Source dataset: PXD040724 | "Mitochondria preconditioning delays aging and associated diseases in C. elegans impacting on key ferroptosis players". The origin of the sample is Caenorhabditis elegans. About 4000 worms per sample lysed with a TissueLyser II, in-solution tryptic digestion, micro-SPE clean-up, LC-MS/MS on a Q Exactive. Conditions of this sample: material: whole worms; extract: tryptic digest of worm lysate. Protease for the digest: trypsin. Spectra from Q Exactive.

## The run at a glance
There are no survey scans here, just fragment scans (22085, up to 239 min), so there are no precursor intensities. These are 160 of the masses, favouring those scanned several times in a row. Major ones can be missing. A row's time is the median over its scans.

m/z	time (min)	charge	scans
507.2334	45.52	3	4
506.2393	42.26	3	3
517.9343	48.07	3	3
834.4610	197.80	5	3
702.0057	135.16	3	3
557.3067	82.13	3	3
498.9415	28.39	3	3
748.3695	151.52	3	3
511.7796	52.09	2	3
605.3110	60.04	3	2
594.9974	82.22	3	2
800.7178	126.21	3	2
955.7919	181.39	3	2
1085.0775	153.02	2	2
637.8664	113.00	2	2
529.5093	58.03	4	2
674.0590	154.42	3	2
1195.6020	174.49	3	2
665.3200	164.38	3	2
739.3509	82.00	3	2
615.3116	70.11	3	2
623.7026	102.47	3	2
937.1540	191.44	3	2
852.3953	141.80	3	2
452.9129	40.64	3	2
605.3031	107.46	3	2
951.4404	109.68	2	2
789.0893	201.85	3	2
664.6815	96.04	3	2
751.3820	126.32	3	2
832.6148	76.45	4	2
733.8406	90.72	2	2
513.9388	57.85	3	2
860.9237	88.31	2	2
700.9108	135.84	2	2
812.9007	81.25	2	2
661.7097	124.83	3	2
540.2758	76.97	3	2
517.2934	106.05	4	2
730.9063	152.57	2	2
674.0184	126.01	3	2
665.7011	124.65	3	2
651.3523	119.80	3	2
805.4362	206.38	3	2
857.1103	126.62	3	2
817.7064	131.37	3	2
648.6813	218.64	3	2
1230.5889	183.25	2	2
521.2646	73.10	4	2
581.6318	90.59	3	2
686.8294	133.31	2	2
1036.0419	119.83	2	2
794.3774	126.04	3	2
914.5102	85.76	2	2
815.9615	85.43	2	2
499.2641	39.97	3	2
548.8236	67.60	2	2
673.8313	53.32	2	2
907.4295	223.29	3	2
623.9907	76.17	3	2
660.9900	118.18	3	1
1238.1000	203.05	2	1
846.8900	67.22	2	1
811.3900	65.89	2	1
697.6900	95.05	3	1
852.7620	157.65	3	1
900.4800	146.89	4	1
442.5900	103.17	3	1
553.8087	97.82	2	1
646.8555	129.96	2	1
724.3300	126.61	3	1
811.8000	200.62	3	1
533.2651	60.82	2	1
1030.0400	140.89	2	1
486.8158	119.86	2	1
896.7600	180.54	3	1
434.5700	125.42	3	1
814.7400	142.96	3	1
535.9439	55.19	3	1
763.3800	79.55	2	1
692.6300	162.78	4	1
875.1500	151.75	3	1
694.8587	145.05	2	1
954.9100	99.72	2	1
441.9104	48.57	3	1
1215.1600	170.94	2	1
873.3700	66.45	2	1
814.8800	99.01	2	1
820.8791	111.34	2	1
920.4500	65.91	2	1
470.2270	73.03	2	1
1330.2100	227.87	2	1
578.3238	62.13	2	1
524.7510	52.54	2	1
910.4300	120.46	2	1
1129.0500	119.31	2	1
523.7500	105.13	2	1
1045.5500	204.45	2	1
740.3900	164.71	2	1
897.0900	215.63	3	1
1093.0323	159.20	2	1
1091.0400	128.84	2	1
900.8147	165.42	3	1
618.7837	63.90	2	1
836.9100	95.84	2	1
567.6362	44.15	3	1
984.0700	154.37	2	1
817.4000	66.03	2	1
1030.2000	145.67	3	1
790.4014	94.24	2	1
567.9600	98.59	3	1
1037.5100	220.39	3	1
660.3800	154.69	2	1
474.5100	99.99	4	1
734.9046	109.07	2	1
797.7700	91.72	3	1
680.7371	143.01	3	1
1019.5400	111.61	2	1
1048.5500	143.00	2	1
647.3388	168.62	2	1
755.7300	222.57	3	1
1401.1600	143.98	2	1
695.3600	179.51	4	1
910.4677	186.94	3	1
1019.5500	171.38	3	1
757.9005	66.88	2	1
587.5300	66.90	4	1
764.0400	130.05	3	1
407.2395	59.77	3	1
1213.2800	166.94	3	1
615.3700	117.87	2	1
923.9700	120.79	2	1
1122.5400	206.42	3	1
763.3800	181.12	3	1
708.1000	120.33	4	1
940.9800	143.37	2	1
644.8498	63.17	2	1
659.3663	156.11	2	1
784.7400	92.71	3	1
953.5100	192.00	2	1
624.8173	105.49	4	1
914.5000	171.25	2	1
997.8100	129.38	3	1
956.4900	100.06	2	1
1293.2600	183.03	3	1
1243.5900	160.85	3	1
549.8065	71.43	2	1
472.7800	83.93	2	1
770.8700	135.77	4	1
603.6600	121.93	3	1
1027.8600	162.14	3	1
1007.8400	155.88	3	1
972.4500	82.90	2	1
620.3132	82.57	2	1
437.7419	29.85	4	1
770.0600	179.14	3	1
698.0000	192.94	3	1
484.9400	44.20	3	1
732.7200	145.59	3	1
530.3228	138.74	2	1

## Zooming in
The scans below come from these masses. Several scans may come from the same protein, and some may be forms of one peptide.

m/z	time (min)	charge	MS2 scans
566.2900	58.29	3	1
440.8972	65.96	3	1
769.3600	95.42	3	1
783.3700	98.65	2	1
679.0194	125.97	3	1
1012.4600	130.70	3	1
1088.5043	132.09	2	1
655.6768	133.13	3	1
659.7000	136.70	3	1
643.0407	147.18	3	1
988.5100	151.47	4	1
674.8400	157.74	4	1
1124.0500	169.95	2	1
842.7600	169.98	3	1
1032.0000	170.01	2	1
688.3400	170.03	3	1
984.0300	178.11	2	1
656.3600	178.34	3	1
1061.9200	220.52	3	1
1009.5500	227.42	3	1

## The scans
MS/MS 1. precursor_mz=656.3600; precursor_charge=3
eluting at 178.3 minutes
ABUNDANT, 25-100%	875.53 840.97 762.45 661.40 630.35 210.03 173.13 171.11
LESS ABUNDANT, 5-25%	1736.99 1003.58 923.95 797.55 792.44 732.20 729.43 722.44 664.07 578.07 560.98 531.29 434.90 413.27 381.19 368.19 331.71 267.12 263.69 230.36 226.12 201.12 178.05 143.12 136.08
Annotation: 661.40 y5 | 762.45 y6 | 875.53 y7 | 1003.58 y8 | 201.12 b2 | 173.13 a2 | 136.08 immonium Y
Proposed peptide: TVMFGVDTLQLTPLLYR
Estimated confidence: 90%
Could also be: none found
Source protein: Uncharacterized helicase C28H8.3 (C28H8.3, Q09475)

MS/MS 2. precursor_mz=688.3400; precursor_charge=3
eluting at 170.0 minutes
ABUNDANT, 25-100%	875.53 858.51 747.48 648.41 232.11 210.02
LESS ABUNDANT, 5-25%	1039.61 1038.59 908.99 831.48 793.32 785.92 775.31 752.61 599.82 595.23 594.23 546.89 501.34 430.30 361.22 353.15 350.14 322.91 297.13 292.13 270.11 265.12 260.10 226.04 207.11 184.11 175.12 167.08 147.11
Annotation: 147.11 y1 | 430.30 y4 | 501.34 y5 | 648.41 y6 | 747.48 y7 | 875.53 y8 | 1038.59 y9 | 260.10 b2 | 793.32 b7 | 858.51 y8-NH3 | 775.31 b7-H2O | 232.11 a2 | 265.12 internal TY | 270.11 internal PDG | 292.13 internal YQ
Proposed peptide: QMPDGTYMTYQVFAGLIK
Estimated confidence: 99%
Could also be: none found
Source protein: Uncharacterized protein ZK1320.3 (ZK1320.3, Q09365)

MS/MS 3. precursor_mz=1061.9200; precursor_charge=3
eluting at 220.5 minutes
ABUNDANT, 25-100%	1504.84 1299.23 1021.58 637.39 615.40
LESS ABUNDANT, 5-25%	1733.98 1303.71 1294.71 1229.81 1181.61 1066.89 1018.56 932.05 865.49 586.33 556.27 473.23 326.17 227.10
Annotation: 1018.56 y9 | 1181.61 y10 | 1294.71 y11 | 1504.84 y13 | 1021.58 y18 2+ | 1299.23 y23 2+ | 473.23 b4 | 586.33 b5 | 326.17 internal DPI
Proposed peptide: LFDPIPEITDPLVDLPILYSVTSPMIKR selected as M+1
Estimated confidence: 90%
Could also be: none found
Source protein: Uncharacterized helicase C28H8.3 (C28H8.3, Q09475)

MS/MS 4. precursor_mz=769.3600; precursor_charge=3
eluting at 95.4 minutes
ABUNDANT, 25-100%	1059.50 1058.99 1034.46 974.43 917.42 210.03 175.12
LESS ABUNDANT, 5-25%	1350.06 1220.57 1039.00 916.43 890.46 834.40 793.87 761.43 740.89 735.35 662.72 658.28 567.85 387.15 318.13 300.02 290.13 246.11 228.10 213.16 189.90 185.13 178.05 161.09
Annotation: 175.12 y1 | 658.28 y5 | 916.43 y14 2+ | 1058.99 y17 2+ | 735.35 y18 3+ | 246.11 b3 | 228.10 b3-H2O | 161.09 a2 | 1059.50 y17 2+ 13C
Proposed peptide: TSGLDFVRPNWC[+57.0215]ITHC[+57.0215]ADR selected as M+1
Estimated confidence: 85%
Could also be: none found
Source protein: Uncharacterized protein ZK1320.3 (ZK1320.3, Q09365)

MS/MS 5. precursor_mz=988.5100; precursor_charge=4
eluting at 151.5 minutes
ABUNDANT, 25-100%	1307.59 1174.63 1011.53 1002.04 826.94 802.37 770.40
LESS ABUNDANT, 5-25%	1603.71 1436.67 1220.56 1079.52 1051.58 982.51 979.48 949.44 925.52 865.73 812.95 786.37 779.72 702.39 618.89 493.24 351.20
Annotation: 786.37 y6 | 949.44 y7 | 1220.56 y10 | 1307.59 y11 | 1603.71 y14 | 802.37 y14 2+ | 493.24 b8 2+ | 770.40 b13 2+ | 826.94 b14 2+ | 1174.63 b21 2+ | 1002.04 b18-H2O 2+ | 1051.58 b19-H2O 2+
Proposed peptide: IRQEYSAHLIVDNLPVATVIN[+0.9840]PAQSGDVYYDLGYR
Estimated confidence: 35%
Could also be: IRQEYSAHLIVDNLPVATVINPAQSGDVYYDLGYR selected as M+1 (20%)
Deamidation and a 13C precursor both add about 1 Da.
Source protein: Transmembrane 9 superfamily member (CELE_ZK858.6, B3WFW5), if the peptide is right

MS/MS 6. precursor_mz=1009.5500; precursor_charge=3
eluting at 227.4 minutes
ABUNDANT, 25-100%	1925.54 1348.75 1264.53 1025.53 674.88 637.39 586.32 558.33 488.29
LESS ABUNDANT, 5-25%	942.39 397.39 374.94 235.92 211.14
Annotation: 488.29 y4 | 1025.53 y9 | 1348.75 y12 | 674.88 y12 2+ | 586.32 b5
Proposed peptide: LFDPIPEITDPLVDLPILYSVTSPMIK
Estimated confidence: 60%
Could also be: none found
Source protein: Uncharacterized helicase C28H8.3 (C28H8.3, Q09475), if the peptide is right

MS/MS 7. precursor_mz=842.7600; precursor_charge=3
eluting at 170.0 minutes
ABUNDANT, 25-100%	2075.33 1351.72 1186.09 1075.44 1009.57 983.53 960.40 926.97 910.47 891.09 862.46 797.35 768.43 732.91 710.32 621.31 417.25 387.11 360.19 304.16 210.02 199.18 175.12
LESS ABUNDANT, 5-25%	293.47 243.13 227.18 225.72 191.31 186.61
Annotation: 175.12 y1 | 304.16 y2 | 417.25 y3 | 768.43 y6 | 1009.57 y8 | 1351.72 y11 | 732.91 y12 2+ | 862.46 y14 2+ | 926.97 y15 2+ | 983.53 y16 2+
Proposed peptide: GVSDSDLEQMLENVQLTHILER
Estimated confidence: 90%
Could also be: none found
Source protein: Peroxisomal Membrane Protein related (pmp-2, Q18598)

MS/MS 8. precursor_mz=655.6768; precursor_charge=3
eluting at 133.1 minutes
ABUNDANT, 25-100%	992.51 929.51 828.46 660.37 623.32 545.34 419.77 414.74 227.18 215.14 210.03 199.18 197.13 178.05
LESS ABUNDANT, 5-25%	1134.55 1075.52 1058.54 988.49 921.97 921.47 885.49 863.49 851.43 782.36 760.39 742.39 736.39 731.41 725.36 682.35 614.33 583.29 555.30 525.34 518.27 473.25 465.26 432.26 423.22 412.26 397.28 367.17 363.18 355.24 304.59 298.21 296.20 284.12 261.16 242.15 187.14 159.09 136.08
Annotation: 432.26 y3 | 545.34 y4 | 660.37 y5 | 731.41 y6 | 828.46 y7 | 414.74 y7 2+ | 929.51 y8 | 465.26 y8 2+ | 1058.54 y9 | 614.33 b5-H2O | 742.39 b6-H2O | 851.43 b14-H2O 2+ | 215.14 a2 | 284.12 internal PAD | 518.27 internal KFNQ | 583.29 internal PADLW | 682.35 internal PADLWV | 159.09 immonium W
Proposed peptide: EIKFNQFETPADLWVK
Estimated confidence: 99%
Could also be: none found
Source protein: Uncharacterized helicase C28H8.3 (C28H8.3, Q09475)

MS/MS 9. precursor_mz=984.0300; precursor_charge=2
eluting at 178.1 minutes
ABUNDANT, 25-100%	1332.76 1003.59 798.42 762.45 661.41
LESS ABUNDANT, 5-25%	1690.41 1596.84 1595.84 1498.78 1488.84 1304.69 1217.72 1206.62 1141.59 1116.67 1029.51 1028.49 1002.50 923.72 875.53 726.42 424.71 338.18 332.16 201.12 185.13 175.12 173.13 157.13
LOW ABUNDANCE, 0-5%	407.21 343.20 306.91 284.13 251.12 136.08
The same neutral mass as scan 1, in a different charge state and at about the same time. Recurring here: scan 1's b2, y5, y6, y7 and y8.
Annotation: 175.12 y1 | 338.18 y2 | 661.41 y5 | 762.45 y6 | 875.53 y7 | 1003.59 y8 | 1116.67 y9 | 1217.72 y10 | 1332.76 y11 | 1488.84 y13 | 201.12 b2 | 332.16 b3 | 1498.78 b14-H2O | 173.13 a2 | 343.20 internal TLQ | 136.08 immonium Y
Proposed peptide: TVMFGVDTLQLTPLLYR
Estimated confidence: 90%
Could also be: none found
Source protein: Uncharacterized helicase C28H8.3 (C28H8.3, Q09475)

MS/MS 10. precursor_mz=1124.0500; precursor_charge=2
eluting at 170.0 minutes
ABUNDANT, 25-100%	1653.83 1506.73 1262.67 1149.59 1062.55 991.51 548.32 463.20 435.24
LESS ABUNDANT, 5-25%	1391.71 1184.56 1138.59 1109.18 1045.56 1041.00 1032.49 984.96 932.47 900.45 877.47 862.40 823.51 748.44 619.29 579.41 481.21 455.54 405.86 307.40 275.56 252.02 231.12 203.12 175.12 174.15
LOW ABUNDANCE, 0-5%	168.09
Annotation: 175.12 y1 | 435.24 y3 | 548.32 y4 | 748.44 y6 | 877.47 y7 | 991.51 y8 | 1062.55 y9 | 1149.59 y10 | 1262.67 y11 | 1391.71 y12 | 1506.73 y13 | 1653.83 y14 | 231.12 b2 | 481.21 b4 | 463.20 b4-H2O | 203.12 a2
Proposed peptide: MVYSIFDELSANETVLPYR
Estimated confidence: 99%
Could also be: none found
Source protein: Uncharacterized helicase C28H8.3 (C28H8.3, Q09475)

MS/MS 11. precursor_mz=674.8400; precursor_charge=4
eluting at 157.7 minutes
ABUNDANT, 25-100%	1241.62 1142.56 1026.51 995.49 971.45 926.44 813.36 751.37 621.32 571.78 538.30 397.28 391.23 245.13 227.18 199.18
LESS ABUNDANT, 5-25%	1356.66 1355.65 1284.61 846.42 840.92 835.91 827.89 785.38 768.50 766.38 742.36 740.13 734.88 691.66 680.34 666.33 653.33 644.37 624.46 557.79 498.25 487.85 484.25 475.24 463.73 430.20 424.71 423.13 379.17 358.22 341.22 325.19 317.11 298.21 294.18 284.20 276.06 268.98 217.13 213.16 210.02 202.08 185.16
Annotation: 294.18 y2 | 391.23 y3 | 538.30 y4 | 653.33 y5 | 813.36 y6 | 926.44 y7 | 463.73 y7 2+ | 680.34 b6 | 751.37 b7 | 424.71 b8 2+ | 995.49 b9 | 498.25 b9 2+ | 1142.56 b10 | 571.78 b10 2+ | 1241.62 b11 | 621.32 b11 2+ | 734.88 b13 2+ | 835.91 b15 2+ | 185.16 internal VL-CO | 202.08 internal NS | 213.16 internal VL | 217.13 internal PF-CO | 245.13 internal PF | 317.11 internal NSD | 423.13 internal C[+57.0215]DF
Proposed peptide: KHLEGDAPFFVLNSDVIC[+57.0215]DFPFK selected as M+1
Estimated confidence: 90%
Could also be: none found
Source protein: Mannose-1-phosphate guanylyltransferase catalytic subunit beta (tag-335, A3QMC8)

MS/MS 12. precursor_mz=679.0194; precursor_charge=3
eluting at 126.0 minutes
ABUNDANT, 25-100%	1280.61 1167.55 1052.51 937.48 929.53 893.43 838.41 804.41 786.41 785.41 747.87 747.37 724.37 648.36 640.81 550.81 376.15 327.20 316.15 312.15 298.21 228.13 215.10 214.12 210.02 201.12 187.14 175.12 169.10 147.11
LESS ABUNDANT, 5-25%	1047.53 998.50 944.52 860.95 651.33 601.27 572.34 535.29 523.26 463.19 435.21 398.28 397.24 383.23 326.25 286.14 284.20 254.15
Annotation: 175.12 y1 | 724.37 y6 | 838.41 y7 | 937.48 y8 | 1052.51 y9 | 1167.55 y10 | 1280.61 y11 | 640.81 y11 2+ | 747.37 y13 2+ | 215.10 b2 | 316.15 b3 | 327.20 internal LNV | 747.87 y13 2+ 13C
Proposed peptide: VDTLLNVLDDVNSGNYKR
Estimated confidence: 99%
Could also be: none found
Source protein: Peroxisomal Membrane Protein related (pmp-2, Q18598)

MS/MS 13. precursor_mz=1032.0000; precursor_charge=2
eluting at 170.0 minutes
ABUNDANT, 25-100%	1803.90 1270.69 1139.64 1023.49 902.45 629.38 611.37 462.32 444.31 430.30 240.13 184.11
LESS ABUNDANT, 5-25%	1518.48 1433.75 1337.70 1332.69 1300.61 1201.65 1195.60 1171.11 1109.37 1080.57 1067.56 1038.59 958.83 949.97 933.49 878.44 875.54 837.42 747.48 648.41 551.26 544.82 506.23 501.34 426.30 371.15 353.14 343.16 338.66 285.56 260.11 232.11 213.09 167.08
Same neutral mass as scan 2, in a different charge state and at about the same time. Recurring here: that scan's b2, y4, y5, y6, y7, y8 and y9.
Annotation: 430.30 y4 | 501.34 y5 | 648.41 y6 | 747.48 y7 | 875.54 y8 | 1038.59 y9 | 1139.64 y10 | 1270.69 y11 | 1433.75 y12 | 1803.90 y16 | 902.45 y16 2+ | 260.11 b2 | 232.11 a2 | 1023.49 prec-NH3 2+
Proposed peptide: QMPDGTYMTYQVFAGLIK
Estimated confidence: 98%
Could also be: none found
Source protein: Uncharacterized protein ZK1320.3 (ZK1320.3, Q09365)

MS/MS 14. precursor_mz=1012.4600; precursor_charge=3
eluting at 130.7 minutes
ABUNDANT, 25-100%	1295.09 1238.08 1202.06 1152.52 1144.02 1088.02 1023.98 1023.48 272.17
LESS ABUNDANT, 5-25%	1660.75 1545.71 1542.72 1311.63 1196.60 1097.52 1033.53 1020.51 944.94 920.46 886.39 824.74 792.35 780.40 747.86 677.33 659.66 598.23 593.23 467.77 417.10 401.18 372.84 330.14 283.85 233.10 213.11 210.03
Annotation: 677.33 y5 | 792.35 y6 | 920.46 y7 | 1033.53 y8 | 1196.60 y9 | 1311.63 y10 | 1545.71 y12 | 1660.75 y13 | 1023.48 y17 2+ | 1088.02 y18 2+ | 1152.52 y19 2+ | 1202.06 y20 2+ | 233.10 b2 | 886.39 y14-NH3 2+ | 1144.02 y19-NH3 2+ | 330.14 internal SQN | 1023.98 y17 2+ 13C
Proposed peptide: MTSQNAVEEGTVQDYADYLKDTSQWR
Estimated confidence: 99%
Could also be: none found
Source protein: Uncharacterized helicase C28H8.3 (C28H8.3, Q09475)

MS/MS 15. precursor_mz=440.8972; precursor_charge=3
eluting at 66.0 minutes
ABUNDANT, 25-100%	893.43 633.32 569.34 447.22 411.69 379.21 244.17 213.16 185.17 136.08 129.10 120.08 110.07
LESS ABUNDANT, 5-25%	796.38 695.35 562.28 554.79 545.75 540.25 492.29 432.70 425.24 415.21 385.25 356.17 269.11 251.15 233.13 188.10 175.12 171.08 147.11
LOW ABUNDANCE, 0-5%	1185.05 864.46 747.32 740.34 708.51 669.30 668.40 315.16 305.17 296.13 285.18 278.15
Annotation: 147.11 y1 | 278.15 y2 | 415.21 y3 | 562.28 y4 | 633.32 y5 | 796.38 y6 | 893.43 y7 | 447.22 y7 2+ | 213.16 b2 | 129.10 y1-H2O | 185.17 a2 | 269.11 internal HM | 356.17 internal AFH | 110.07 immonium H | 120.08 immonium F | 136.08 immonium Y
Proposed peptide: IVNTPYAFHMK
Estimated confidence: 99%
Could also be: none found
Source protein: Transmembrane 9 superfamily member (CELE_ZK858.6, B3WFW5)

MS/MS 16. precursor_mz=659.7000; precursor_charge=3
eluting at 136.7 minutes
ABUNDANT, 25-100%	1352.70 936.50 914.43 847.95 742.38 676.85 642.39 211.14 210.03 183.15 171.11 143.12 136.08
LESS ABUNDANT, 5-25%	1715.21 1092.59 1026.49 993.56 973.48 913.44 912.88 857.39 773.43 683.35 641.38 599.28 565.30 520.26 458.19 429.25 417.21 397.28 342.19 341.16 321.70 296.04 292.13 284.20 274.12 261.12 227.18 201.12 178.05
Annotation: 642.39 y5 | 321.70 y5 2+ | 773.43 y6 | 936.50 y7 | 1092.59 y9 | 1352.70 y11 | 676.85 y11 2+ | 742.38 y12 2+ | 565.30 y14 3+ | 171.11 b2 | 284.20 b3 | 143.12 a2 | 183.15 internal IP-CO | 211.14 internal IP | 261.12 internal PY | 342.19 internal PLM | 417.21 internal PYGV | 136.08 immonium Y
Proposed peptide: AVIPLMPYGVYMPEKLR
Estimated confidence: 90%
Could also be: none found
Source protein: Uncharacterized helicase C28H8.3 (C28H8.3, Q09475)

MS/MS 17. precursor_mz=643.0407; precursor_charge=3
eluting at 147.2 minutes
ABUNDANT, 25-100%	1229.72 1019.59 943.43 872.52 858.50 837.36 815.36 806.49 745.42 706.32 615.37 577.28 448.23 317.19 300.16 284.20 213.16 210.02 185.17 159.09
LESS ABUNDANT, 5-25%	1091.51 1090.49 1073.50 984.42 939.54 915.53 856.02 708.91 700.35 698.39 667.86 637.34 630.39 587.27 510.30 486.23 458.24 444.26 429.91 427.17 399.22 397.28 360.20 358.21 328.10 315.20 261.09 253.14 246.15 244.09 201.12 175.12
Annotation: 315.20 y3 | 872.52 y9 | 1019.59 y10 | 510.30 y10 2+ | 1229.72 y12 | 615.37 y12 2+ | 213.16 b2 | 399.22 b4 | 698.39 b6 | 201.12 y2-NH3 | 185.17 a2 | 300.16 internal LGE | 358.21 internal PLF | 486.23 internal GELW | 159.09 immonium W
Proposed peptide: VLGELWPLFGGTLTKPAK
Estimated confidence: 90%
Could also be: none found
Source protein: Peroxisomal Membrane Protein related (pmp-2, Q18598)
Probable second peptide in the scan: KLDDDLDQFMEEMAAR, charge 3, m/z 642.96; its peaks: 175.12 y1 | 246.15 y2 | 317.19 y3 | 448.23 y4 | 577.28 y5 | 587.27 b5 | 700.35 b6 | 706.32 y6 | 837.36 y7 | 984.42 y8

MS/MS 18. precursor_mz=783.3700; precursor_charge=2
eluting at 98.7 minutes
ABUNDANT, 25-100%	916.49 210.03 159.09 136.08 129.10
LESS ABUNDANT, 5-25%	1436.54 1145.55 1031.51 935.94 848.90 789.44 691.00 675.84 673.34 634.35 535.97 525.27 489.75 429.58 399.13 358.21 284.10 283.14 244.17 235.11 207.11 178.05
Annotation: 244.17 y2 | 358.21 y3 | 634.35 y5 | 916.49 y8 | 1031.51 y9 | 1145.55 y10 | 235.11 b2 | 129.10 y1-H2O | 207.11 a2 | 283.14 internal PNA | 136.08 immonium Y | 159.09 immonium W
Proposed peptide: AYWNDPNAYINPK
Estimated confidence: 99%
Could also be: none found
Source protein: Purple acid phosphatase (papl-1, Q19553)

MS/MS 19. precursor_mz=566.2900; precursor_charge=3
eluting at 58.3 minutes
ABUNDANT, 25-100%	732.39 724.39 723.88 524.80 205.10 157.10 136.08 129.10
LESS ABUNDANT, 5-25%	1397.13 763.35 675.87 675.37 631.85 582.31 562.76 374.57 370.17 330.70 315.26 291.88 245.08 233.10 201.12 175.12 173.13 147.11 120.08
Annotation: none
Proposed peptide: no peptide assigned

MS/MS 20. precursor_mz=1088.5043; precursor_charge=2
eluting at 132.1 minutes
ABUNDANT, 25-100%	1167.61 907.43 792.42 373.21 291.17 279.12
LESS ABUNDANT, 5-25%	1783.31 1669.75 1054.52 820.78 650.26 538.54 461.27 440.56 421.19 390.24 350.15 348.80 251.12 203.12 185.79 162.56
Annotation: 291.17 y3 | 390.24 y4 | 461.27 y5 | 792.42 y8 | 1054.52 y10 | 1167.61 y11 | 279.12 b2 | 350.15 b3 | 421.19 b4 | 373.21 y4-NH3 | 251.12 a2
Proposed peptide: FMAASSQDGNLFDPSFAVSGK
Estimated confidence: 99%
Could also be: none found
Source protein: Uncharacterized helicase C28H8.3 (C28H8.3, Q09475)

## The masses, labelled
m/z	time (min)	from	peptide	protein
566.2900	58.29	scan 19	no label	-
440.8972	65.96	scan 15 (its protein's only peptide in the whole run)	IVNTPYAFHMK	Transmembrane 9 superfamily member (B3WFW5) (rests on one peptide)
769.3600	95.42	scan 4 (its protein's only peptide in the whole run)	TSGLDFVRPNWC[+57.0215]ITHC[+57.0215]ADR selected as M+1	ZK1320.3 (rests on one peptide)
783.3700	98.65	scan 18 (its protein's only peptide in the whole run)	AYWNDPNAYINPK	papl-1 (rests on one peptide)
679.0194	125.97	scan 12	VDTLLNVLDDVNSGNYKR	pmp-2
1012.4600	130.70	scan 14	MTSQNAVEEGTVQDYADYLKDTSQWR	C28H8.3
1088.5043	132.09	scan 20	FMAASSQDGNLFDPSFAVSGK	C28H8.3
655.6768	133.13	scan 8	EIKFNQFETPADLWVK	C28H8.3
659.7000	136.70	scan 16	AVIPLMPYGVYMPEKLR	C28H8.3
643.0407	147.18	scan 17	VLGELWPLFGGTLTKPAK	pmp-2
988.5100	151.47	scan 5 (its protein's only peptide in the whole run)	IRQEYSAHLIVDNLPVATVIN[+0.9840]PAQSGDVYYDLGYR (only a guess)	Transmembrane 9 superfamily member (B3WFW5), if the peptide is right (rests on one peptide)
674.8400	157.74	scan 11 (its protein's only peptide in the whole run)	KHLEGDAPFFVLNSDVIC[+57.0215]DFPFK selected as M+1	tag-335 (rests on one peptide)
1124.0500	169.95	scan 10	MVYSIFDELSANETVLPYR	C28H8.3
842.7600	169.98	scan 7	GVSDSDLEQMLENVQLTHILER	pmp-2
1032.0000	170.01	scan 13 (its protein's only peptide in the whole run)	QMPDGTYMTYQVFAGLIK	ZK1320.3 (rests on one peptide)
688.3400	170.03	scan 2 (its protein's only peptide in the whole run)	QMPDGTYMTYQVFAGLIK	ZK1320.3 (rests on one peptide)
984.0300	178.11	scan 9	TVMFGVDTLQLTPLLYR	C28H8.3
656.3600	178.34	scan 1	TVMFGVDTLQLTPLLYR	C28H8.3
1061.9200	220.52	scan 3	LFDPIPEITDPLVDLPILYSVTSPMIKR selected as M+1	C28H8.3
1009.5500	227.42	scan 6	LFDPIPEITDPLVDLPILYSVTSPMIK (uncertain)	C28H8.3, if the peptide is right

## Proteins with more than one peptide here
- Scans 1, 3, 8, 9, 10, 14, 16 and 20: 7 peptides of Uncharacterized helicase C28H8.3 (C28H8.3, Q09475). These scans cover residues 308-323, 409-427, 453-480, 488-513, 1007-1023, 1325-1341 and 1569-1589 of its 1714 residues. Scan 6 may belong here too.
- Scans 2, 4 and 13: 2 peptides of Uncharacterized protein ZK1320.3 (ZK1320.3, Q09365). These scans cover residues 48-66 and 189-206 of its 208 residues.
- Scans 7, 12 and 17: 3 peptides of Peroxisomal Membrane Protein related (pmp-2, Q18598). These scans cover residues 394-411, 487-504 and 538-559 of its 661 residues.